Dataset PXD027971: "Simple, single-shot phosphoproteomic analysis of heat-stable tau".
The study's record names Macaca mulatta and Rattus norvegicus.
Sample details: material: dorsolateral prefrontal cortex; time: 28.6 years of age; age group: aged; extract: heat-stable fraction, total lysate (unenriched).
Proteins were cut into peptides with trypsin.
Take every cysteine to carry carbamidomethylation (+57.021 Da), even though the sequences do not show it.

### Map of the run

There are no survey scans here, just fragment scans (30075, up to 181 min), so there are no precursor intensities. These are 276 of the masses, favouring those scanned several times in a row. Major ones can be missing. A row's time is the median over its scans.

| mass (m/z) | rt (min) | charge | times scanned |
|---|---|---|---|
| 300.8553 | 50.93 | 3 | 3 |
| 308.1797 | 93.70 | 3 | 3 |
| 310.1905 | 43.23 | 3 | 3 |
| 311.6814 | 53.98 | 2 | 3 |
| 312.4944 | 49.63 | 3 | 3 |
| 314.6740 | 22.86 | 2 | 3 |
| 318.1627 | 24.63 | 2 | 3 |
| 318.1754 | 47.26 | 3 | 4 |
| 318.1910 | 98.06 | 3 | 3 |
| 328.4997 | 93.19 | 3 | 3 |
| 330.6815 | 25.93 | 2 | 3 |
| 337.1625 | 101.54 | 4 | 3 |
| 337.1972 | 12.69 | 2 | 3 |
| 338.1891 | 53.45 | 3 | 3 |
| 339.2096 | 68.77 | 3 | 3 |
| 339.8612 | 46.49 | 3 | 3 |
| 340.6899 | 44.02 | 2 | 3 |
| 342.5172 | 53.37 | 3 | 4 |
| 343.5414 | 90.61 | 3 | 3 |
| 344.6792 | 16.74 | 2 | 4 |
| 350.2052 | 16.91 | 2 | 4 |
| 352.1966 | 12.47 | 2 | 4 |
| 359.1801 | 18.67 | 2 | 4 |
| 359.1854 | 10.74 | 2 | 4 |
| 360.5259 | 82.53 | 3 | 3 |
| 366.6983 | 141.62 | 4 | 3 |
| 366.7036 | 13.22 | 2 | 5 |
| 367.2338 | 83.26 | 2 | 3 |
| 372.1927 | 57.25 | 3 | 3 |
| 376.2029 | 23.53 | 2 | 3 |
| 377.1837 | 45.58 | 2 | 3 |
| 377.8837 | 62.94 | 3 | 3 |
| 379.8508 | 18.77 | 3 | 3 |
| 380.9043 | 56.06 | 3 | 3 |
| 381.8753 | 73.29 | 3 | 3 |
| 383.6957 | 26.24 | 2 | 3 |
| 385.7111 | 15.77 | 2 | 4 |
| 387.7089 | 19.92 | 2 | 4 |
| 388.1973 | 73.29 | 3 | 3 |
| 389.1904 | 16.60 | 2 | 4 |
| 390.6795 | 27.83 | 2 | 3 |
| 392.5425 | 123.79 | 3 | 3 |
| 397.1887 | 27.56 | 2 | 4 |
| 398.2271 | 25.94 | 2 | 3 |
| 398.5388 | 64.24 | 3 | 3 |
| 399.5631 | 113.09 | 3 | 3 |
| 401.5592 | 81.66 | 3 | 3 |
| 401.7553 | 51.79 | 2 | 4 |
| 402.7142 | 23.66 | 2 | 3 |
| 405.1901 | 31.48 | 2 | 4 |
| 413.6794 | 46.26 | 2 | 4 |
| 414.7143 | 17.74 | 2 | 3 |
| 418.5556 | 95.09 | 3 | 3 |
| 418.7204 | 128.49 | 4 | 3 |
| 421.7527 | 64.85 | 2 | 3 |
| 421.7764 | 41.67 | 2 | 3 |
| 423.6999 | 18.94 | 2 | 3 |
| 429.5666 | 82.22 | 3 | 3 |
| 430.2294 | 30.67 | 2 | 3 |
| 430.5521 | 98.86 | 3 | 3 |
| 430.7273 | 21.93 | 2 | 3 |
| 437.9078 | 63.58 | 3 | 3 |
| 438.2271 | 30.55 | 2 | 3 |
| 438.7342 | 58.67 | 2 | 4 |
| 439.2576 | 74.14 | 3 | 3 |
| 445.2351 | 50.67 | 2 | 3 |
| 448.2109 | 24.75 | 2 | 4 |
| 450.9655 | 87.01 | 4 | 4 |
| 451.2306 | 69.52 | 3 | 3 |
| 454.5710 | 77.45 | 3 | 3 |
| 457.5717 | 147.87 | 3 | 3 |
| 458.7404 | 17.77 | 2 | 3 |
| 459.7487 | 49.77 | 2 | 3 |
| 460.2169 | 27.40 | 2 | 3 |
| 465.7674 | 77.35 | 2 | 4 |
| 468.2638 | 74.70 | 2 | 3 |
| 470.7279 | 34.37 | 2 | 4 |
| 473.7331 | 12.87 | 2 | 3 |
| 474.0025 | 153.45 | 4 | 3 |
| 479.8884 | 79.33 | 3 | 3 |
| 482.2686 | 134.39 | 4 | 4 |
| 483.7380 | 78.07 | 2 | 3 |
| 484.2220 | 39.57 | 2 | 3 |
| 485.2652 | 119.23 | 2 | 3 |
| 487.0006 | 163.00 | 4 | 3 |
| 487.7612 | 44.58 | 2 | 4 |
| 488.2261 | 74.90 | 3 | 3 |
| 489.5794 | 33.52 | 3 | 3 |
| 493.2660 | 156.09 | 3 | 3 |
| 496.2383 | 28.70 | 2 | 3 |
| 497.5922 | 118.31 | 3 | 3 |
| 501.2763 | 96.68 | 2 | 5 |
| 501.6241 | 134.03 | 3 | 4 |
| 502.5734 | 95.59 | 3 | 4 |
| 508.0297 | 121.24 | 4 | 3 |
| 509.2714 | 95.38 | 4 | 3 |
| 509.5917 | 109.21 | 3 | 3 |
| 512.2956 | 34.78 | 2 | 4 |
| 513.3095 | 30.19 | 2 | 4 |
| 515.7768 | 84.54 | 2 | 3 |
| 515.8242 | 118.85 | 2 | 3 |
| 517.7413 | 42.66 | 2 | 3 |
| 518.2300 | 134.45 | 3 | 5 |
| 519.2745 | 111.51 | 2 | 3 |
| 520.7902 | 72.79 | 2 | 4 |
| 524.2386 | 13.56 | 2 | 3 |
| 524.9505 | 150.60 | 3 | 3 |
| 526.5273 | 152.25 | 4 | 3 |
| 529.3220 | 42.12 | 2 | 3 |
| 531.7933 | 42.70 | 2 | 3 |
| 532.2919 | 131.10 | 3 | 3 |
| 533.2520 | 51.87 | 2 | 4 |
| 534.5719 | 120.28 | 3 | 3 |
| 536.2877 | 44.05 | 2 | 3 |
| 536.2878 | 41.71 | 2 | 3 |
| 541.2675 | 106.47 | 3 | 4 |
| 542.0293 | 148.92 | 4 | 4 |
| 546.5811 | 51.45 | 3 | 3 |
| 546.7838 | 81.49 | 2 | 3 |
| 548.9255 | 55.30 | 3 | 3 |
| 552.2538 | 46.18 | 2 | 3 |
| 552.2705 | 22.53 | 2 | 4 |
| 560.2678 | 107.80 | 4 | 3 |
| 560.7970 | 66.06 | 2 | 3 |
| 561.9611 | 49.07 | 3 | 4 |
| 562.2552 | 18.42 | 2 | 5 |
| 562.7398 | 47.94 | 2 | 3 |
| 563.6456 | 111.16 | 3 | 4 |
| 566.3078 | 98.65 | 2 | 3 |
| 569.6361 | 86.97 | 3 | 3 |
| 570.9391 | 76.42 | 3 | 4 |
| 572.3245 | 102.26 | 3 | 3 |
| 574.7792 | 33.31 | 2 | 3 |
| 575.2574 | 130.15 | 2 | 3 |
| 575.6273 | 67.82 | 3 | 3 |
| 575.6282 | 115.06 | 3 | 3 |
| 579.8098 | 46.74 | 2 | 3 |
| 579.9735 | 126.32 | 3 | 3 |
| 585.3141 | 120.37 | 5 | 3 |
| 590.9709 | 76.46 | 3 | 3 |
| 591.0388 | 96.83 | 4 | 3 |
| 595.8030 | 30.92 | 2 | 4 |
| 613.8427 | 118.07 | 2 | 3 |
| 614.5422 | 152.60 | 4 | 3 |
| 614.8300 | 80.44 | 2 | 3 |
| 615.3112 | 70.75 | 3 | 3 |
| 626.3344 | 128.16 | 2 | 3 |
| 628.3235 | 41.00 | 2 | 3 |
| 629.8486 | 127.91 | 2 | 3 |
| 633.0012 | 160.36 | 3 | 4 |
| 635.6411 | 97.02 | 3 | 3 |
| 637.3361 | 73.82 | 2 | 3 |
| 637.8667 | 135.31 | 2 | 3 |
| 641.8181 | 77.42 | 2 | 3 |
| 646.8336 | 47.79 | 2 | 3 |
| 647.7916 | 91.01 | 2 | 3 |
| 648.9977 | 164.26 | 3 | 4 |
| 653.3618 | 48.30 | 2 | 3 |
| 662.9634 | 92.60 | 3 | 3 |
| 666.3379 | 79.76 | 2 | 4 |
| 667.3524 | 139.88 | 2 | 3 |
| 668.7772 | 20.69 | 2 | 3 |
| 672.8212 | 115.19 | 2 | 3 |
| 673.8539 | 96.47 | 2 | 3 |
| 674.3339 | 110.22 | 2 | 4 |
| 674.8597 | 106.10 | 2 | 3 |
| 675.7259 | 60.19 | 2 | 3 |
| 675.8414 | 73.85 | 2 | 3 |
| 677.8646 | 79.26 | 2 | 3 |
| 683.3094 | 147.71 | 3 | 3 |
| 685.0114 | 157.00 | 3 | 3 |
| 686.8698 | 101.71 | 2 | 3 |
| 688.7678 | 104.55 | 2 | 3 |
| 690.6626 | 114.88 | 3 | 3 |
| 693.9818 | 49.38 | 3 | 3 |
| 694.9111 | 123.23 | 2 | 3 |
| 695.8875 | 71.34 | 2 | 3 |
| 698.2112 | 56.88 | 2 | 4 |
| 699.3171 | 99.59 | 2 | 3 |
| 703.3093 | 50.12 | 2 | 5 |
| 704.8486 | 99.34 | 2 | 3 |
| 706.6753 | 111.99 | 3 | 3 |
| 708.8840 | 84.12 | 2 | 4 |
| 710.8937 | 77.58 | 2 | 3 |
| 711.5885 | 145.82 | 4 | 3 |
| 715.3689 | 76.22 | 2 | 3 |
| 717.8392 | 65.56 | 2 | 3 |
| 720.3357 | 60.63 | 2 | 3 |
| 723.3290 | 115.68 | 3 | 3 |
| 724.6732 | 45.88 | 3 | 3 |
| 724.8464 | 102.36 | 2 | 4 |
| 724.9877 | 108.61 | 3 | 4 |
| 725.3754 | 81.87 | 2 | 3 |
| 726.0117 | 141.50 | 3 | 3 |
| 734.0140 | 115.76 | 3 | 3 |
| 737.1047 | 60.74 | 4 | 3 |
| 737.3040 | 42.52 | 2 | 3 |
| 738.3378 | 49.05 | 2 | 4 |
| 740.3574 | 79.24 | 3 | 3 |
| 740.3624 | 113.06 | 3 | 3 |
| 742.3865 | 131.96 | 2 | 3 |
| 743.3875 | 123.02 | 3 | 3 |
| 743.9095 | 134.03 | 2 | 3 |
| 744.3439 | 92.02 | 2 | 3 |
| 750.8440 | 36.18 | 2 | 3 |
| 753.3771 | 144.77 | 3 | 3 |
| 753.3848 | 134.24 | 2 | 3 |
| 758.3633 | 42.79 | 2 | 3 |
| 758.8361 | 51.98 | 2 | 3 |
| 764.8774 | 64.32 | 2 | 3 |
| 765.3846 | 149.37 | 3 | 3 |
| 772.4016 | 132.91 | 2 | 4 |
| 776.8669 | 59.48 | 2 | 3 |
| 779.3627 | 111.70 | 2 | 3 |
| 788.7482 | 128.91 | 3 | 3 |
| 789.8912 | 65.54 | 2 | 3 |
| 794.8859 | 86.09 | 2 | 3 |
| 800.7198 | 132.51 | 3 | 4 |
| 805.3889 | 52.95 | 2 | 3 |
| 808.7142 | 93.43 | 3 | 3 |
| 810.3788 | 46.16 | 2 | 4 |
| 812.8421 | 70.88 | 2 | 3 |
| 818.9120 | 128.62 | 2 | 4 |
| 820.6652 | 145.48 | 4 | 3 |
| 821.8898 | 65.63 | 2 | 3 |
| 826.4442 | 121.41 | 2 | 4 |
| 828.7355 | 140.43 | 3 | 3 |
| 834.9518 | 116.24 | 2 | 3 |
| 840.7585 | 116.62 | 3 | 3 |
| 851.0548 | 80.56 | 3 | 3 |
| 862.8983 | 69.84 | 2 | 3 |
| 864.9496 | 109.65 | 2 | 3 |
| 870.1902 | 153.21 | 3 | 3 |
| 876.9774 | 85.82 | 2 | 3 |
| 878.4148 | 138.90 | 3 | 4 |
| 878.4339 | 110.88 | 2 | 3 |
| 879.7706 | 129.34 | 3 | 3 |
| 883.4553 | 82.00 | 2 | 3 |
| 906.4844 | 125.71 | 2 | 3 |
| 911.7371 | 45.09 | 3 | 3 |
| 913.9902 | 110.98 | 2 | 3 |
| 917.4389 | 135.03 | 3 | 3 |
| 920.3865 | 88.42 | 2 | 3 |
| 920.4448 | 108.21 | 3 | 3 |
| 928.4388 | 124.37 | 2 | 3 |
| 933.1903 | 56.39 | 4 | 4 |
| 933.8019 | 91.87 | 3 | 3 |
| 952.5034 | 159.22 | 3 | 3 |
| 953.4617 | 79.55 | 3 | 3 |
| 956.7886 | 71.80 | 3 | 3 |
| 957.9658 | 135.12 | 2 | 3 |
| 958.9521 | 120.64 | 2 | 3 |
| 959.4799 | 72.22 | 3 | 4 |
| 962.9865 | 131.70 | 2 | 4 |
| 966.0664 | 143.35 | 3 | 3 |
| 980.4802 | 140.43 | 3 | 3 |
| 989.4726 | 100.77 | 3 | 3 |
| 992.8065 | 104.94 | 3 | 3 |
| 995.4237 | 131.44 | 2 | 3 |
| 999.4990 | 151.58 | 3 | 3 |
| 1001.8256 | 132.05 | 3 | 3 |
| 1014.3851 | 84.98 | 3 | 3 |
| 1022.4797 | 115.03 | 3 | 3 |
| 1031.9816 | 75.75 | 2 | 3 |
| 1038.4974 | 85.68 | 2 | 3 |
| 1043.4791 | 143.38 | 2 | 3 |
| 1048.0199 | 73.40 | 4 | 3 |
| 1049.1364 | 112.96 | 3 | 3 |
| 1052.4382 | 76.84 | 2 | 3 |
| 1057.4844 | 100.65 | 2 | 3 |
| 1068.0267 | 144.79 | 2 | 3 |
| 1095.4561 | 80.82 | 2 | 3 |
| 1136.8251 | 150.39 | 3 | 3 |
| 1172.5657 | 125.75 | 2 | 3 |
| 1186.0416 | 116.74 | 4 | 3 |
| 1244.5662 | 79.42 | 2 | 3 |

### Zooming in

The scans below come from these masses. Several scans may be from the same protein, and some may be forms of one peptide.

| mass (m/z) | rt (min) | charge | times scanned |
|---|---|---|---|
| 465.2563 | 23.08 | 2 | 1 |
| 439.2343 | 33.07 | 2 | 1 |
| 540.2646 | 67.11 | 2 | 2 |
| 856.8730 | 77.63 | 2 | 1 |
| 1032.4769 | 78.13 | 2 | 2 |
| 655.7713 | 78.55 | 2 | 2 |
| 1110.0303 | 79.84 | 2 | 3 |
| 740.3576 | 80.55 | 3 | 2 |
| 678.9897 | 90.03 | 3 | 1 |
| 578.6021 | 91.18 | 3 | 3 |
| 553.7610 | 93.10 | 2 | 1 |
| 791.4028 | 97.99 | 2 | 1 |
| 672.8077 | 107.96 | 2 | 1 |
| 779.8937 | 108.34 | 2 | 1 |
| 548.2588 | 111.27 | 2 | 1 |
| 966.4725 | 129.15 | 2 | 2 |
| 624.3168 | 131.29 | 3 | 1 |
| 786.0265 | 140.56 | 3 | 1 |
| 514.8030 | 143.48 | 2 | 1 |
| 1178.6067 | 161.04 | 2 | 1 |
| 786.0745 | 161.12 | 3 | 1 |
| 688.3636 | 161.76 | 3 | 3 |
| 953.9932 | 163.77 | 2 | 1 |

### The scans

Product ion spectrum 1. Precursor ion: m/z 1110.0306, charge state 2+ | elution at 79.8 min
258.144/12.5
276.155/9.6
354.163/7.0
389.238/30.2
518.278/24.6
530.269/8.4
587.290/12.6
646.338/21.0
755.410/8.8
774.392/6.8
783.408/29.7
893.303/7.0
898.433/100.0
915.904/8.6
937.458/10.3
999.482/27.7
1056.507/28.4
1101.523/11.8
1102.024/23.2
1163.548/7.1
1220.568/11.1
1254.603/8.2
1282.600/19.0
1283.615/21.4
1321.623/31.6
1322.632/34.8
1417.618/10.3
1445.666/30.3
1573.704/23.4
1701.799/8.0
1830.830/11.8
Interpreted peaks: 276.155 y2 | 389.238 y3 | 518.278 y4 | 646.338 y5 | 774.392 y6 | 937.458 y7 | 1163.548 y9 | 1220.568 y10 | 1321.623 y11 | 530.269 b5 | 587.290 b6 | 783.408 b8 | 898.433 b9 | 999.482 b10 | 1056.507 b11 | 1282.600 b13 | 1445.666 b14 | 1573.704 b15 | 1701.799 b16 | 1830.830 b17 | 915.904 b17^2+ | 258.144 y2-H2O | 755.410 a8 | 1254.603 a13 | 1101.523 precursor-NH3^2+ | 1102.024 precursor-NH3^2+ 13C | 1322.632 y11 13C
Putative IDs:
- RQTSGGPVDTGPEYQQELEK	99%

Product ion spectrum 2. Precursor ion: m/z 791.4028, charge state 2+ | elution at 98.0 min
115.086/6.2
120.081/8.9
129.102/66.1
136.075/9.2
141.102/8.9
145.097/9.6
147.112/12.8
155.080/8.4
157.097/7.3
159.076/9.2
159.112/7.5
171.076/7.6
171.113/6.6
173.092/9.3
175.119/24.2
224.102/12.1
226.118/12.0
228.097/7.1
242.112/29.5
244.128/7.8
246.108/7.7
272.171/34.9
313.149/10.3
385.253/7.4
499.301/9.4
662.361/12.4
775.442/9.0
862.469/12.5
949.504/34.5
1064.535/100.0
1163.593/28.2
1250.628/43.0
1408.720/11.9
Interpreted peaks: 175.119 y1 | 272.171 y2 | 385.253 y3 | 499.301 y4 | 662.361 y5 | 775.442 y6 | 862.469 y7 | 949.504 y8 | 1064.535 y9 | 1163.593 y10 | 1250.628 y11 | 1408.720 y13 | 173.092 b2 | 155.080 b2-H2O | 242.112 b3-H2O | 313.149 b4-H2O | 145.097 a2 | 159.076 int. SA | 228.097 int. SAS-H2O | 246.108 int. SAS | 136.075 imm Y
Putative IDs:
- ATSASVDSSLYNLPR as its M+1 isotope	99%

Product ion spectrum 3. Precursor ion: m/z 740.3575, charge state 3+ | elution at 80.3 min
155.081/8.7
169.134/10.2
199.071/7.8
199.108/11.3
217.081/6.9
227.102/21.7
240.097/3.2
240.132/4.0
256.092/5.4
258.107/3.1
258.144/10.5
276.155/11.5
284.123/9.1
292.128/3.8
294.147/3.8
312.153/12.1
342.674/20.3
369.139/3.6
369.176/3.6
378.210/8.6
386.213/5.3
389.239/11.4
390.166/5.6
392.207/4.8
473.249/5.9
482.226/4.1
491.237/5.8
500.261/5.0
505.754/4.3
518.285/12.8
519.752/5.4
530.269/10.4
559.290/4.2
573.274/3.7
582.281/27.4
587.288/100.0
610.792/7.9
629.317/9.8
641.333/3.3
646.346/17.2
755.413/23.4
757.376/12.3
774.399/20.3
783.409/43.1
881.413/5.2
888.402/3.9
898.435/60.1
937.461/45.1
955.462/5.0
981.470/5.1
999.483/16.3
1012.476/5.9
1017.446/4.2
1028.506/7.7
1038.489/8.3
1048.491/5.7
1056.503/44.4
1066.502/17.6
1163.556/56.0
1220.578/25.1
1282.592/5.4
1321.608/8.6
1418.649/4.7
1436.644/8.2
The same neutral mass as scan 1, at another charge and at about the same time. Recurring here: that scan's b13, y2, y3, y4, y6, y7, y9 and y10.
Interpreted peaks: 276.155 y2 | 389.239 y3 | 518.285 y4 | 774.399 y6 | 937.461 y7 | 1066.502 y8 | 1163.556 y9 | 582.281 y9^2+ | 1220.578 y10 | 610.792 y10^2+ | 1436.644 y12 | 386.213 b3 | 473.249 b4 | 530.269 b5 | 587.288 b6 | 294.147 b6^2+ | 342.674 b7^2+ | 783.409 b8 | 392.207 b8^2+ | 898.435 b9 | 999.483 b10 | 1056.503 b11 | 1282.592 b13 | 258.144 y2-H2O | 629.317 y5-NH3 | 757.376 y6-NH3 | 1048.491 y8-H2O | 573.274 y9-H2O^2+ | 1418.649 y12-H2O | 881.413 b9-NH3 | 981.470 b10-H2O | 491.237 b10-H2O^2+ | 1038.489 b11-H2O | 519.752 b11-H2O^2+ | 559.290 a6 | 755.413 a8 | 1028.506 a11 | 155.081 int. GP | 199.071 int. DT-H2O | 199.108 int. PE-CO | 217.081 int. DT | 227.102 int. PE | 240.097 int. QE-H2O | 258.107 int. QE | 284.123 int. GPE | 292.128 int. YQ | 312.153 int. PVD | 369.176 int. GPVD | 390.166 int. PEY
Putative IDs:
- RQTSGGPVDTGPEYQQELEK	99%

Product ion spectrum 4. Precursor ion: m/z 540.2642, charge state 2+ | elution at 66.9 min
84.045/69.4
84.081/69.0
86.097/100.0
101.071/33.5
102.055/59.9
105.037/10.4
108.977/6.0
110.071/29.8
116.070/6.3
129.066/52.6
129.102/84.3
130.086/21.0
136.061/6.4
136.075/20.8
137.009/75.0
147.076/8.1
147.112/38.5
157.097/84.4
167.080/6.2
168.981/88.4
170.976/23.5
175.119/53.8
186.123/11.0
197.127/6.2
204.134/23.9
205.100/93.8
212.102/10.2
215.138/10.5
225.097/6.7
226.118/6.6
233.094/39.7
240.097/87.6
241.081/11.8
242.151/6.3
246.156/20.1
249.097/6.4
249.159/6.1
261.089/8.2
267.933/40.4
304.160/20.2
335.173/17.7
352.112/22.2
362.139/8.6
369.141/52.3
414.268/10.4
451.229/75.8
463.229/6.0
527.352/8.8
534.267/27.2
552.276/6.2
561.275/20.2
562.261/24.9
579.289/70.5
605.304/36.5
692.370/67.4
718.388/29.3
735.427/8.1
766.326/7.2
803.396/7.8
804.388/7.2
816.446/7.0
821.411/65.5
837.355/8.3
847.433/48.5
Interpreted peaks: 147.112 y1 | 335.173 y3 | 463.229 y4 | 534.267 y5 | 605.304 y6 | 718.388 y7 | 847.433 y8 | 233.094 b2 | 362.139 b3 | 129.102 y1-H2O | 130.086 y1-NH3 | 205.100 a2 | 84.045 imm E-H2O | 84.081 imm K-NH3 | 86.097 imm L/I | 101.071 imm Q | 102.055 imm E
Putative IDs:
- TMELAAQGMK	99%

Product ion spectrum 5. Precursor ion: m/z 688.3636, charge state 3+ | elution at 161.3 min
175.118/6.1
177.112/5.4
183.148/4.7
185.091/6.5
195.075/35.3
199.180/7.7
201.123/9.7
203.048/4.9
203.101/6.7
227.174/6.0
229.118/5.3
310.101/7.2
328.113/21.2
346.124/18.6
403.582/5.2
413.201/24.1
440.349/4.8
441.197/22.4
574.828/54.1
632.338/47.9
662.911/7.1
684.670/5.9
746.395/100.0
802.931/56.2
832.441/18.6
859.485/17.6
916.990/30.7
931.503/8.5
Interpreted peaks: 175.118 y1 | 574.828 y10^2+ | 632.338 y11^2+ | 746.395 y13^2+ | 802.931 y14^2+ | 859.485 y15^2+ | 916.990 y16^2+ | 346.124 b3 | 832.441 y7-NH3 | 931.503 y8-NH3 | 328.113 b3-H2O | 441.197 b4-H2O | 203.101 a2 | 199.180 int. LL-CO | 201.123 int. SL | 227.174 int. LL | 229.118 int. DL
Putative IDs:
- ETDLLLDDSLVSIFGNRR	70%
- ETDLLLDDSLVSLFGNRR	20%

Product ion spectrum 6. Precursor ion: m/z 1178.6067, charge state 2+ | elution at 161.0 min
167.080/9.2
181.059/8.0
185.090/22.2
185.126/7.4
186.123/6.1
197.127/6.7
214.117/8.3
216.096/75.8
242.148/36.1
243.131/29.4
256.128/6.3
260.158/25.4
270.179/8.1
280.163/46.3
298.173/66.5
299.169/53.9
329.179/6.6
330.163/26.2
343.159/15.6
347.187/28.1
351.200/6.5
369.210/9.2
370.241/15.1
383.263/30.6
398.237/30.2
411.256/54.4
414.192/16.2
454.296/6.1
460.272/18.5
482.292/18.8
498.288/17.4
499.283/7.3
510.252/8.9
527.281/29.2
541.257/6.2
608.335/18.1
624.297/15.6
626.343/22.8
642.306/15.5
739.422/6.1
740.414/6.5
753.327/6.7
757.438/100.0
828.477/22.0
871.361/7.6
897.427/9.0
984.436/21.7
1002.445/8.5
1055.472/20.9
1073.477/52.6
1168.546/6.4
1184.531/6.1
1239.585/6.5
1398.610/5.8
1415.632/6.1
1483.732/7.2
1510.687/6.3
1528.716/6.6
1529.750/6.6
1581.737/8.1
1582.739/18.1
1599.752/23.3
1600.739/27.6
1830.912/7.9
Interpreted peaks: 260.158 y2 | 347.187 y3 | 460.272 y4 | 757.438 y7 | 828.477 y8 | 185.126 b2 | 299.169 b3 | 398.237 b4 | 527.281 b5 | 897.427 b9 | 1415.632 b14 | 1528.716 b15 | 1599.752 b16 | 242.148 y2-H2O | 243.131 y2-NH3 | 329.179 y3-H2O | 330.163 y3-NH3 | 739.422 y7-H2O | 740.414 y7-NH3 | 510.252 b5-NH3 | 1398.610 b14-NH3 | 1581.737 b16-H2O | 1582.739 b16-NH3 | 370.241 a4 | 499.283 a5 | 216.096 int. GTG | 256.128 int. APS | 280.163 int. PSI-H2O | 298.173 int. PSI | 343.159 int. NVE | 369.210 int. SLAP | 411.256 int. PSII | 498.288 int. PSIIS | 541.257 int. PDGTGL | 626.343 int. PSIISQ
Putative IDs:
- ALNVEPDGTGLTCSLAPSIISQL	95%

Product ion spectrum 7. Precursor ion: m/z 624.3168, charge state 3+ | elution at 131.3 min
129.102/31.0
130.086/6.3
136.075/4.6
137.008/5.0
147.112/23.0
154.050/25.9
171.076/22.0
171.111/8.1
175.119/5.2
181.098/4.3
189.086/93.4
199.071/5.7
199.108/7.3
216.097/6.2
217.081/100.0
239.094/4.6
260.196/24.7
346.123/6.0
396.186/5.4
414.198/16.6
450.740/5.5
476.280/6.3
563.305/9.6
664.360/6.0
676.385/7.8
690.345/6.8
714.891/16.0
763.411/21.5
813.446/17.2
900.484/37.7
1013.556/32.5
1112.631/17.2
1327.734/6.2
Interpreted peaks: 147.112 y1 | 260.196 y2 | 476.280 y4 | 563.305 y5 | 676.385 y6 | 813.446 y7 | 900.484 y8 | 450.740 y8^2+ | 1013.556 y9 | 1112.631 y10 | 1327.734 y12 | 664.360 y12^2+ | 714.891 y13^2+ | 763.411 y14^2+ | 217.081 b2 | 346.123 b3 | 129.102 y1-H2O | 130.086 y1-NH3 | 199.071 b2-H2O | 189.086 a2 | 171.111 int. PT-CO | 181.098 int. PT-H2O | 199.108 int. PT | 216.097 int. SQ | 414.198 int. PTSQ
Putative IDs:
- SEEPTSQVLSHLSSELK	99%

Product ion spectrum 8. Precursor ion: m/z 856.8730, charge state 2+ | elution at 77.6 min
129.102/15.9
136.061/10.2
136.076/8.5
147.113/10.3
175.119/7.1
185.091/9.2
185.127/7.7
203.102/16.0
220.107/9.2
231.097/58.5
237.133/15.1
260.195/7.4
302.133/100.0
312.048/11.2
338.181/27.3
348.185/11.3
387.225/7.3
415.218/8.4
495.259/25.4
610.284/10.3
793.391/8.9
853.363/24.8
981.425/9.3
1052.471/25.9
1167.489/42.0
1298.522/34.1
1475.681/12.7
Interpreted peaks: 147.113 y1 | 348.185 y3 | 495.259 y4 | 610.284 y5 | 853.363 y7 | 981.425 y8 | 1052.471 y9 | 1167.489 y10 | 1298.522 y11 | 231.097 b2 | 302.133 b3 | 415.218 b4 | 129.102 y1-H2O | 203.102 a2 | 387.225 a4 | 185.127 int. AL
Putative IDs:
- TEALMDAQNEDFNSK	99%

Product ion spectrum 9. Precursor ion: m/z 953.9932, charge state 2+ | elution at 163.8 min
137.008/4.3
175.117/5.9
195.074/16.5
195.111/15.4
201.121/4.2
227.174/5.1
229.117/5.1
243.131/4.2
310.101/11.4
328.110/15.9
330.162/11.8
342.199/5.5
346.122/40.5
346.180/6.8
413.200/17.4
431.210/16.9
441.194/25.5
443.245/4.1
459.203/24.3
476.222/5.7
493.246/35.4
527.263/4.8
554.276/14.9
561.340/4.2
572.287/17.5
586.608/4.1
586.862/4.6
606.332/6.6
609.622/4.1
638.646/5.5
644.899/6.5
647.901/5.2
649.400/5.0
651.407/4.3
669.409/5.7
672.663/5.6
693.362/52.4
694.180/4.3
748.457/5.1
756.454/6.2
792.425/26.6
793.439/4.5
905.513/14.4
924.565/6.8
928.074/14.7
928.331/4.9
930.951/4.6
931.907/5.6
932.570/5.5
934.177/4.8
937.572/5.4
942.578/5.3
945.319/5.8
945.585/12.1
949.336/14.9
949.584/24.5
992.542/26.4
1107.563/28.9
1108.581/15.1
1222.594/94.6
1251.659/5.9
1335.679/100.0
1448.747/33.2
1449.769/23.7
Interpreted peaks: 175.117 y1 | 346.180 y3 | 493.246 y4 | 606.332 y5 | 693.362 y6 | 792.425 y7 | 905.513 y8 | 992.542 y9 | 1107.563 y10 | 1222.594 y11 | 1335.679 y12 | 1448.747 y13 | 346.122 b3 | 459.203 b4 | 572.287 b5 | 476.222 y4-NH3 | 328.110 b3-H2O | 441.194 b4-H2O | 554.276 b5-H2O | 431.210 a4 | 201.121 int. SL | 227.174 int. LL | 229.117 int. DL | 330.162 int. TDL | 342.199 int. DLL | 443.245 int. TDLL
Putative IDs:
- ETDLLLDDSLVSIFGNR	75%
- ETDLLLDDSLVSLFGNR	25%

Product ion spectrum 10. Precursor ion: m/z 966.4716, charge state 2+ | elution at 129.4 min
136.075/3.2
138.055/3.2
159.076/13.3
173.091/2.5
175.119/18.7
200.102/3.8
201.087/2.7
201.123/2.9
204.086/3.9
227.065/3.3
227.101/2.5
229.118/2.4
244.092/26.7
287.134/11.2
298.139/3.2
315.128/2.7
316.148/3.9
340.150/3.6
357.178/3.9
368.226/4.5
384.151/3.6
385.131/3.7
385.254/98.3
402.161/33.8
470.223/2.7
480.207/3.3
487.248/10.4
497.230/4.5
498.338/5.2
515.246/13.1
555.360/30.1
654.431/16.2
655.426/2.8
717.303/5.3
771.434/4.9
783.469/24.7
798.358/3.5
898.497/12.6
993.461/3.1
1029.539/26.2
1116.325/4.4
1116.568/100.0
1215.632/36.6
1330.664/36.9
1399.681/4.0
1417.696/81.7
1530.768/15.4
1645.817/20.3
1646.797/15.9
Interpreted peaks: 175.119 y1 | 385.254 y3 | 498.338 y4 | 555.360 y5 | 654.431 y6 | 783.469 y7 | 898.497 y8 | 1029.539 y9 | 1116.568 y10 | 1215.632 y11 | 1330.664 y12 | 1417.696 y13 | 1530.768 y14 | 1645.817 y15 | 159.076 b2 | 287.134 b3 | 402.161 b4 | 515.246 b5 | 717.303 b7 | 368.226 y3-NH3 | 1399.681 y13-H2O | 384.151 b4-H2O | 385.131 b4-NH3 | 497.230 b5-H2O | 798.358 b8-H2O | 487.248 a5 | 200.102 int. AQ | 201.123 int. LS | 229.118 int. DL | 244.092 int. QD | 298.139 int. DLS-H2O | 315.128 int. AQD | 316.148 int. DLS | 357.178 int. QDL
Putative IDs:
- SAQDLSDVSMDEVGIPLR	99%

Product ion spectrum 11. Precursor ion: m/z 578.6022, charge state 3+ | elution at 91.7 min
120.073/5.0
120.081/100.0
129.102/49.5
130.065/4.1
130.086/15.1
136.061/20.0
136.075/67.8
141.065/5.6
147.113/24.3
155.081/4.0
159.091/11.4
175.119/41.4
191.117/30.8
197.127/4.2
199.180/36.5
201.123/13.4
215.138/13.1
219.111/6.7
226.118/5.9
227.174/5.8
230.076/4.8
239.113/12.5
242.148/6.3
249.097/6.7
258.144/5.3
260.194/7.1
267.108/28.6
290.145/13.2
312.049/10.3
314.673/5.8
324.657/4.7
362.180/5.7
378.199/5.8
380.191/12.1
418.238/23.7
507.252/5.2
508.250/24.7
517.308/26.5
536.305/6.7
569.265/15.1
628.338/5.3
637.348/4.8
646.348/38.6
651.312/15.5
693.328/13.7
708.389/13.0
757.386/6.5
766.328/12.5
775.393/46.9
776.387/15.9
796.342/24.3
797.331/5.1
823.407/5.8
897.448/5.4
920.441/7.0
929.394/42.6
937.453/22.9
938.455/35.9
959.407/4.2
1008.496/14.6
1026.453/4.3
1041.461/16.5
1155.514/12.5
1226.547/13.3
Interpreted peaks: no ion series assigned
Putative IDs: not identified

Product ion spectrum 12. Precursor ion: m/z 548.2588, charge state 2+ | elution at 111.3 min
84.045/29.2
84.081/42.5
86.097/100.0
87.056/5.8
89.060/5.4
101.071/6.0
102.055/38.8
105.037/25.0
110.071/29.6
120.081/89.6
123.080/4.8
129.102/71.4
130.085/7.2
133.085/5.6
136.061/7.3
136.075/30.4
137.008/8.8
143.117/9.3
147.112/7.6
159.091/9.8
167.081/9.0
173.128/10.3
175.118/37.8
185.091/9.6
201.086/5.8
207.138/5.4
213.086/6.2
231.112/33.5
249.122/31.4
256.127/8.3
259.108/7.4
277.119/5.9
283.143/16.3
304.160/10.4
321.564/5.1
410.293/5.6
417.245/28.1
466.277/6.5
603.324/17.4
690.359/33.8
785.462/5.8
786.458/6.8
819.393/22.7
Interpreted peaks: 175.118 y1 | 304.160 y2 | 417.245 y3 | 603.324 y4 | 690.359 y5 | 819.393 y6 | 277.119 b2 | 259.108 b2-H2O | 102.055 a1 | 249.122 a2 | 84.045 imm E-H2O | 86.097 imm L/I | 120.081 imm F | 159.091 imm W
Putative IDs:
- EFESWLER	99%

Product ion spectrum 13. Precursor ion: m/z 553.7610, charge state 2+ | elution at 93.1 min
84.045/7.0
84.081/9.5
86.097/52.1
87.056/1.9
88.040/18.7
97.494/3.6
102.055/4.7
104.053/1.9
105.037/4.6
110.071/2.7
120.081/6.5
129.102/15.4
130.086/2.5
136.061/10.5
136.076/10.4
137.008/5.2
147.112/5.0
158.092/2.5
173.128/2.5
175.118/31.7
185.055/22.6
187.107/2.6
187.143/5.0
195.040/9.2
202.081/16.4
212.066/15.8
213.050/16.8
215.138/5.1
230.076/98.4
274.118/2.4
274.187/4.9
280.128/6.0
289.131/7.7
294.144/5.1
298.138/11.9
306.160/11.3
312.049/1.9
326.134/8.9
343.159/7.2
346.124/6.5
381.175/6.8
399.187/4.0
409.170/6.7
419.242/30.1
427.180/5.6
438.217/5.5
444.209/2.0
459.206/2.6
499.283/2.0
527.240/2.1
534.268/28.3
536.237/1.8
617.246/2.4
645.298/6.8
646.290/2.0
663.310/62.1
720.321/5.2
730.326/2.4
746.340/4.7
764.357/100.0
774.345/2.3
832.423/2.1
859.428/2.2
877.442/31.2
Interpreted peaks: 175.118 y1 | 306.160 y2 | 419.242 y3 | 534.268 y4 | 663.310 y5 | 764.357 y6 | 877.442 y7 | 230.076 b2 | 343.159 b3 | 444.209 b4 | 158.092 y1-NH3 | 289.131 y2-NH3 | 645.298 y5-H2O | 646.290 y5-NH3 | 746.340 y6-H2O | 859.428 y7-H2O | 212.066 b2-H2O | 213.050 b2-NH3 | 326.134 b3-NH3 | 427.180 b4-NH3 | 88.040 a1 | 202.081 a2 | 187.143 int. LT-CO | 215.138 int. LT | 346.124 int. TED | 459.206 int. LTED | 84.045 imm E-H2O | 86.097 imm L/I | 87.056 imm N | 102.055 imm E | 104.053 imm M
Putative IDs:
- DNLTEDIMR	99%

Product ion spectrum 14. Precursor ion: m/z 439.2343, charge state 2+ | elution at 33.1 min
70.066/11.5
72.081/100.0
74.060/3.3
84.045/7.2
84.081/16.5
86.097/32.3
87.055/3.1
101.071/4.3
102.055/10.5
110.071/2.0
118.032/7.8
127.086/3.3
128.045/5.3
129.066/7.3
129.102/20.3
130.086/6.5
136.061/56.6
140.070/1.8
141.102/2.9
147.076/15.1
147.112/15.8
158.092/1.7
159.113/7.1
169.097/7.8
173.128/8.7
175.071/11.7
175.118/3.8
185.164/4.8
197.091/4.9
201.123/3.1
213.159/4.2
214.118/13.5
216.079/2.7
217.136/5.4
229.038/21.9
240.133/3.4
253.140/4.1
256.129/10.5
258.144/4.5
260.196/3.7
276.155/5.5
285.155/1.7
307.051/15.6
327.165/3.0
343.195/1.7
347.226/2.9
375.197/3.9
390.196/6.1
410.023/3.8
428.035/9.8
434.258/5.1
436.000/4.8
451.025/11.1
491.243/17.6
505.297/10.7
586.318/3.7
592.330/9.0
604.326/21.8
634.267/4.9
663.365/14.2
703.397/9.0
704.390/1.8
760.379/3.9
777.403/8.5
Interpreted peaks: 147.112 y1 | 276.155 y2 | 390.196 y3 | 491.243 y4 | 604.326 y5 | 703.397 y6 | 175.071 b2 | 129.102 y1-H2O | 130.086 y1-NH3 | 258.144 y2-H2O | 586.318 y5-H2O | 343.195 y6-H2O^2+ | 256.129 b3-H2O | 147.076 a2 | 185.164 int. VL-CO | 213.159 int. VL | 72.081 imm V | 74.060 imm T | 84.045 imm E-H2O | 84.081 imm K-NH3 | 86.097 imm L/I | 87.055 imm N | 102.055 imm E
Putative IDs:
- SSVLTNEK	99%

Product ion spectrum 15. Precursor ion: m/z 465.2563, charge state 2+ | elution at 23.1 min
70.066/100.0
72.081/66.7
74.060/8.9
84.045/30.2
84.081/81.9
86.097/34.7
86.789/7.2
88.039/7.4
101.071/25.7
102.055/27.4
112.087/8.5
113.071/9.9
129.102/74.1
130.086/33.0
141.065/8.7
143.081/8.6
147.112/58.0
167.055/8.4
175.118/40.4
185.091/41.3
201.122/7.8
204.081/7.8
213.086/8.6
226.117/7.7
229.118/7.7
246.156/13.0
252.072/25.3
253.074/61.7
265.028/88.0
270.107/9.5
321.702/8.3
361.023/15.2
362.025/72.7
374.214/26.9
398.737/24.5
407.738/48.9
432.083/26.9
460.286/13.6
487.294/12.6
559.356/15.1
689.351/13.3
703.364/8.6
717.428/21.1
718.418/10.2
Interpreted peaks: 147.112 y1 | 460.286 y4 | 559.356 y5 | 717.428 y7 | 407.738 y8^2+ | 213.086 b2 | 270.107 b3 | 129.102 y1-H2O | 130.086 y1-NH3 | 321.702 y6-H2O^2+ | 398.737 y8-H2O^2+ | 88.039 a1 | 185.091 a2 | 70.066 imm P | 72.081 imm V | 74.060 imm T | 84.081 imm K-NH3
Putative IDs:
- DPGTVANKK	99%

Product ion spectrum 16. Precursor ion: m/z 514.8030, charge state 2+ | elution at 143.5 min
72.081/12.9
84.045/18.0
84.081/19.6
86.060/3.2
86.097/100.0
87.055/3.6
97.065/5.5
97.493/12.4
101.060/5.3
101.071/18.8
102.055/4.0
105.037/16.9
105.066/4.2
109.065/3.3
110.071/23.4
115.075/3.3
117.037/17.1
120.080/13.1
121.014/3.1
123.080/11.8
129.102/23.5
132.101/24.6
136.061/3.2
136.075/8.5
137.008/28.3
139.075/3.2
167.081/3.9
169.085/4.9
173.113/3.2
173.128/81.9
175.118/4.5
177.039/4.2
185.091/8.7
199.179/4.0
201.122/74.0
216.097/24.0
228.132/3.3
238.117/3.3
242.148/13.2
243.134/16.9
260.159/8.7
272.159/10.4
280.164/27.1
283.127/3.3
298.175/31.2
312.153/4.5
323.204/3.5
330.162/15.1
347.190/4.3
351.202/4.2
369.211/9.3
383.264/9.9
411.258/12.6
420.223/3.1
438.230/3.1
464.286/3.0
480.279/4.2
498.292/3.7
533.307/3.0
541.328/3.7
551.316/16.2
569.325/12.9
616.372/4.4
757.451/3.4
Interpreted peaks: 132.101 y1 | 260.159 y2 | 347.190 y3 | 201.122 b2 | 272.159 b3 | 369.211 b4 | 569.325 b6 | 242.148 y2-H2O | 243.134 y2-NH3 | 330.162 y3-NH3 | 351.202 b4-H2O | 438.230 b5-H2O | 551.316 b6-H2O | 173.128 a2 | 541.328 a6 | 167.081 int. PS-H2O | 185.091 int. PS | 216.097 int. SQ | 280.164 int. PSI-H2O | 298.175 int. PSI | 411.258 int. PSII | 498.292 int. PSIIS | 84.045 imm Q-NH3 | 86.097 imm L/I | 101.071 imm Q
Putative IDs:
- SLAPSIISQL	99%

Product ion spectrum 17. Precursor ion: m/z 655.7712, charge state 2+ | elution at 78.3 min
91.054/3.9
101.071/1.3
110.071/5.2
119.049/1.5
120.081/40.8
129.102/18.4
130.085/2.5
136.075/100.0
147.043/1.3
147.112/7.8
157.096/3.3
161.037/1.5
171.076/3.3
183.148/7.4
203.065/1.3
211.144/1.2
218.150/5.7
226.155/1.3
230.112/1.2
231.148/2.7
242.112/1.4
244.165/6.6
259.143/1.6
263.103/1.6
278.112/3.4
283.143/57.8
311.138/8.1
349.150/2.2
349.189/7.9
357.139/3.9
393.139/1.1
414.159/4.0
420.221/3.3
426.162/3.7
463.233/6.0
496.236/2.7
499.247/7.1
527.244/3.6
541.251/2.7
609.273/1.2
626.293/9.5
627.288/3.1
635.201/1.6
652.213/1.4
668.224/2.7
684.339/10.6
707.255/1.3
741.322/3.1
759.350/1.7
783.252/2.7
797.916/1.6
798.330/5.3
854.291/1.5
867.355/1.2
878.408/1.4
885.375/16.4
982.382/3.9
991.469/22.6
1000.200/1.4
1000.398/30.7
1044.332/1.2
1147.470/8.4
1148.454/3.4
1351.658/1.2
Interpreted peaks: 147.112 y1 | 218.150 y2 | 349.189 y3 | 463.233 y4 | 626.293 y5 | 741.322 y6 | 885.375 y8 | 1000.398 y9 | 1147.470 y10 | 311.138 b2 | 426.162 b3 | 129.102 y1-H2O | 130.085 y1-NH3 | 609.273 y5-NH3 | 867.355 y8-H2O | 982.382 y9-H2O | 283.143 a2 | 203.065 int. DS | 263.103 int. FD | 278.112 int. YN | 393.139 int. DYN | 120.081 imm F | 136.075 imm Y
Putative IDs:
- YFDSGDYNMAK	99%

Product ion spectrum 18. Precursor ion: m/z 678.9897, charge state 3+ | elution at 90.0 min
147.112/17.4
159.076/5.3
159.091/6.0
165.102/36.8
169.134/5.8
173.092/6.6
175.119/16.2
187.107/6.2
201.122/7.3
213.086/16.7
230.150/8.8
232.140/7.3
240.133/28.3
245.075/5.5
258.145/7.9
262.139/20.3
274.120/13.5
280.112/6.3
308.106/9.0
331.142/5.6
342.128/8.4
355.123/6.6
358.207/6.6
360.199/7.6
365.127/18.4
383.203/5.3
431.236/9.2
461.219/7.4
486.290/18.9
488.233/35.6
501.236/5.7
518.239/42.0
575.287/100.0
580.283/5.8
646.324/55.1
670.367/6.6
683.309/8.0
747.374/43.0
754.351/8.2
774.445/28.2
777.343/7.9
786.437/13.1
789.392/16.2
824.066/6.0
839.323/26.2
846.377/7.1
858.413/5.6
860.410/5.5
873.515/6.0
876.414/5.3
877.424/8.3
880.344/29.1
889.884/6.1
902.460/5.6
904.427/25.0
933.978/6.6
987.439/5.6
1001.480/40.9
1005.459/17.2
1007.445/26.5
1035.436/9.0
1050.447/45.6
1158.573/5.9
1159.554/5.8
Interpreted peaks: 175.119 y1 | 232.140 y2 | 360.199 y3 | 431.236 y4 | 575.287 y6 | 646.324 y7 | 747.374 y8 | 876.414 y9 | 1005.459 y10 | 858.413 b9 | 501.236 y5-NH3 | 987.439 y10-H2O | 683.309 b7-NH3 | 754.351 b8-NH3 | 159.091 imm W
Putative IDs:
- WAGNSLAASTAEETAGSAQGR	99%

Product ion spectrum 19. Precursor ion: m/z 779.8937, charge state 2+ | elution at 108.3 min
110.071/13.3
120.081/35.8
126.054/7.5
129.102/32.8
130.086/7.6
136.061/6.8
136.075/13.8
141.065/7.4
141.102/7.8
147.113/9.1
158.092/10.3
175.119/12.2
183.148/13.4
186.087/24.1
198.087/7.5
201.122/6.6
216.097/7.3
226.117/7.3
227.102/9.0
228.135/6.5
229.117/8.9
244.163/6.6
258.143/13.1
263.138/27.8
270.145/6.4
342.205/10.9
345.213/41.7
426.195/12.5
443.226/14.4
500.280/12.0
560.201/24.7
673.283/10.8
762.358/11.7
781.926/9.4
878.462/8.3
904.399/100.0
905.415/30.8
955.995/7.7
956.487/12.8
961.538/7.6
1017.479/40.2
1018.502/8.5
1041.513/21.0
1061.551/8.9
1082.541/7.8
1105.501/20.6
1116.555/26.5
Interpreted peaks: 147.113 y1 | 345.213 y3 | 904.399 y8 | 1017.479 y9 | 1116.555 y10 | 186.087 b2 | 443.226 b5 | 129.102 y1-H2O | 130.086 y1-NH3 | 426.195 b5-NH3 | 158.092 a2 | 198.087 int. ASG-H2O | 216.097 int. ASG | 258.143 int. SGL | 560.201 int. PTDMD
Putative IDs:
- NASGLVLPTDMDPTK	90%

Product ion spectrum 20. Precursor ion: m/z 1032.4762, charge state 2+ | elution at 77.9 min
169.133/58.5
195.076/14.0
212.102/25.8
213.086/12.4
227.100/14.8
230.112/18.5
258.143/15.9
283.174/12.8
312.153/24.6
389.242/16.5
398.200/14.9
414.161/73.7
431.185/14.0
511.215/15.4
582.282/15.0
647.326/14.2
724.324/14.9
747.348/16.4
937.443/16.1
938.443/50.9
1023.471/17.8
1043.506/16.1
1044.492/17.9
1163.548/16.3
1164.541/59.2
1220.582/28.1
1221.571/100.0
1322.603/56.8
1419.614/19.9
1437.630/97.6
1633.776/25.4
Interpreted peaks: 389.242 y3 | 647.326 y5 | 938.443 y7 | 1164.541 y9 | 1221.571 y10 | 1322.603 y11 | 1437.630 y12 | 1633.776 y14 | 230.112 b2 | 431.185 b5 | 258.143 y2-H2O | 1419.614 y12-H2O | 212.102 b2-H2O | 213.086 b2-NH3 | 414.161 b5-NH3 | 511.215 b6-NH3 | 724.324 b8-H2O | 1023.471 precursor-H2O^2+ | 227.100 int. PE | 312.153 int. PVD
Putative IDs:
- QTSGGPVDTGPEYQQ[Deamidated]ELEK	90%
- QTSGGPVDTGPEYQ[Deamidated]QELEK	5%

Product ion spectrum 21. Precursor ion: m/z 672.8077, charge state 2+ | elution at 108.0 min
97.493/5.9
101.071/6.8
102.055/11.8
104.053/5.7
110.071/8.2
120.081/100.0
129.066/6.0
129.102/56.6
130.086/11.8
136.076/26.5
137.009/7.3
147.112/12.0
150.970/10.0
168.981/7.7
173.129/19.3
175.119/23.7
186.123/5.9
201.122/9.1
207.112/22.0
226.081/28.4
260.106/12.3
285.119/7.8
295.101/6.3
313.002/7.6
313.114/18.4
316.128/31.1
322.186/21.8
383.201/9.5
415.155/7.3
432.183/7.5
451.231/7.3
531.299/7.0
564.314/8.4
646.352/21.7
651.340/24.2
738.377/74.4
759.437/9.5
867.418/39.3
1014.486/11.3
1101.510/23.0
Interpreted peaks: 175.119 y1 | 322.186 y2 | 451.231 y3 | 564.314 y4 | 651.340 y5 | 738.377 y6 | 867.418 y7 | 1014.486 y8 | 1101.510 y9 | 226.081 b2-H2O | 313.114 b3-H2O | 102.055 a1 | 173.129 int. SL-CO | 201.122 int. SL | 120.081 imm F
Putative IDs:
- ENSFESSLEFR	99%

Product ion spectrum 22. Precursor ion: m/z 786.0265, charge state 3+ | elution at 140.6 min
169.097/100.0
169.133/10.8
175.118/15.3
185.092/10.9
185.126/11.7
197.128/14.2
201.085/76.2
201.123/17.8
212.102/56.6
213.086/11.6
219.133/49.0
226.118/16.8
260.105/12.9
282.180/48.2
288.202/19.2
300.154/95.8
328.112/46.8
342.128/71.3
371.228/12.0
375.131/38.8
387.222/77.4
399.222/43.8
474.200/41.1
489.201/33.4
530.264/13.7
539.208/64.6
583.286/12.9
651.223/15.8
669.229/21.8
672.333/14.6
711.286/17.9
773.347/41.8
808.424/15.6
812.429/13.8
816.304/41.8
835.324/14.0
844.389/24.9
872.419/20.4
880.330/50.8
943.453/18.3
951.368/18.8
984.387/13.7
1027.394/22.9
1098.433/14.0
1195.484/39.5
Interpreted peaks: 219.133 y2 | 387.222 y4 | 201.085 b2 | 300.154 b3 | 399.222 b4 | 530.264 b5 | 773.347 b7 | 872.419 b8 | 943.453 b9 | 201.123 y2-H2O | 371.228 a4 | 282.180 int. PAL | 328.112 int. PDD | 342.128 int. DPE | 375.131 int. MQD | 474.200 int. VMQD | 539.208 int. PNPDD | 669.229 int. PDDPED
Putative IDs:
- AEVVMQDVAPNPDDPEDFPALS	90%

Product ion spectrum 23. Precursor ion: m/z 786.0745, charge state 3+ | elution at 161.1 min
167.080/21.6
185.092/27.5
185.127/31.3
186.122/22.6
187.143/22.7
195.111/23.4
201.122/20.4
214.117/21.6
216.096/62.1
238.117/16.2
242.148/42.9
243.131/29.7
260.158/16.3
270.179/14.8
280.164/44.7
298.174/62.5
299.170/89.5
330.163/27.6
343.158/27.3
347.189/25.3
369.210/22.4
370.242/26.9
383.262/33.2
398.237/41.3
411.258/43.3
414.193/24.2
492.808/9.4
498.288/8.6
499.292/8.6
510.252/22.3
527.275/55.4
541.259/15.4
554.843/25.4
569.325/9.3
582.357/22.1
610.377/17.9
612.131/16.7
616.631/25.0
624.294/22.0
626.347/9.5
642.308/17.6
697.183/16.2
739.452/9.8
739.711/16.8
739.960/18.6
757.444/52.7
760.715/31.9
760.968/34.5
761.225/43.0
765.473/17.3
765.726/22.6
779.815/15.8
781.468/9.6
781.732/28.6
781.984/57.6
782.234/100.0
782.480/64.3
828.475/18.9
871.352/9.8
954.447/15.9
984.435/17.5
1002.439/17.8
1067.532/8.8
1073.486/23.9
The same neutral mass as scan 6, at another charge and at about the same time. The peaks in common include scan 6's b2, b3, b4, b5, y2, y3, y7 and y8.
Interpreted peaks: 260.158 y2 | 347.189 y3 | 757.444 y7 | 828.475 y8 | 185.127 b2 | 299.170 b3 | 398.237 b4 | 527.275 b5 | 954.447 b10 | 1067.532 b11 | 242.148 y2-H2O | 243.131 y2-NH3 | 330.163 y3-NH3 | 510.252 b5-NH3 | 370.242 a4 | 216.096 int. GTG | 280.164 int. PSI-H2O | 298.174 int. PSI | 343.158 int. NVE | 369.210 int. SLAP | 411.258 int. PSII | 498.288 int. PSIIS | 541.259 int. PDGTGL | 626.347 int. PSIISQ
Putative IDs:
- ALNVEPDGTGLTCSLAPSIISQL	90%

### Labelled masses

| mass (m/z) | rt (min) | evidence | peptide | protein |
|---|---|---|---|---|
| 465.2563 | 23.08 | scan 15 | DPGTVANKK | STAM |
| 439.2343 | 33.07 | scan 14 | SSVLTNEK | SORBS1 |
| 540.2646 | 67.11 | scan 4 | TMELAAQGMK | CHMP4A |
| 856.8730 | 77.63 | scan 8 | TEALMDAQNEDFNSK | LAMB2 |
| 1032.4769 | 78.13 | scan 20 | QTSGGPVDTGPEYQQ[Deamidated]ELEK (site uncertain) | ATP5PF |
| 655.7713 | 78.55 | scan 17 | YFDSGDYNMAK | ENSA (or a close relative) |
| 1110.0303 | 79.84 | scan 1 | RQTSGGPVDTGPEYQQELEK | ATP5PF |
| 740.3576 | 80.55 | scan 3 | RQTSGGPVDTGPEYQQELEK | ATP5PF |
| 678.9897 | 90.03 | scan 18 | WAGNSLAASTAEETAGSAQGR | LAMB2 |
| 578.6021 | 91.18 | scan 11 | not assigned | - |
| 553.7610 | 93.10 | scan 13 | DNLTEDIMR | VIM |
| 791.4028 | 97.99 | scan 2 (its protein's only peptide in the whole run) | ATSASVDSSLYNLPR as its M+1 isotope | GAB1 (rests on one peptide) |
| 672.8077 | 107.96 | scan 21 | ENSFESSLEFR | SRRM2 |
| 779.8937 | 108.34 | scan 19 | NASGLVLPTDMDPTK | SORBS1 |
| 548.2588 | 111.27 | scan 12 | EFESWLER | MACF1 |
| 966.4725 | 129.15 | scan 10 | SAQDLSDVSMDEVGIPLR | SORBS1 |
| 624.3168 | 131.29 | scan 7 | SEEPTSQVLSHLSSELK | SRRM2 |
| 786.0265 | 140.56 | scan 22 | AEVVMQDVAPNPDDPEDFPALS | HABP4 |
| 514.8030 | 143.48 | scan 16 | SLAPSIISQL | PRDX5 |
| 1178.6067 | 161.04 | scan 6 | ALNVEPDGTGLTCSLAPSIISQL | PRDX5 |
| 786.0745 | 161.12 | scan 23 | ALNVEPDGTGLTCSLAPSIISQL | PRDX5 |
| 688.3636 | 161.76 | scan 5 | ETDLLLDDSLVSIFGNRR (I or L uncertain) | PRDX5 |
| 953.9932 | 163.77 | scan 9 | ETDLLLDDSLVSIFGNR (I or L uncertain) | PRDX5 |

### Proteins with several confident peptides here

- Scans 1, 3 and 20: 2 peptides of ATP synthase peripheral stalk subunit F6, mitochondrial (ATP5PF, F7E138). These scans cover residues 62-81 of its 116 residues.
- Scans 5, 6, 9, 16 and 23: 4 peptides of Peroxiredoxin-5 (PRDX5, A0A1D5QKF7). These scans cover residues 218-235 and 250-272 of its 272 residues.
- Scans 7 and 21: 2 peptides of Serine/arginine repetitive matrix 2 (SRRM2, A0A1D5RIX1). These scans cover residues 1245-1261 and 1324-1334 of its 2752 residues.
- Scans 8 and 18: 2 peptides of Laminin subunit beta-2 (LAMB2, I0FRM8). These scans cover residues 1368-1382 and 1674-1694 of its 1798 residues.
- Scans 10, 14 and 19: 3 peptides of Sorbin and SH3 domain containing 1 (SORBS1, A0A5F8AKS6). These scans cover residues 49-63, 246-263 and 420-427 of its 1404 residues.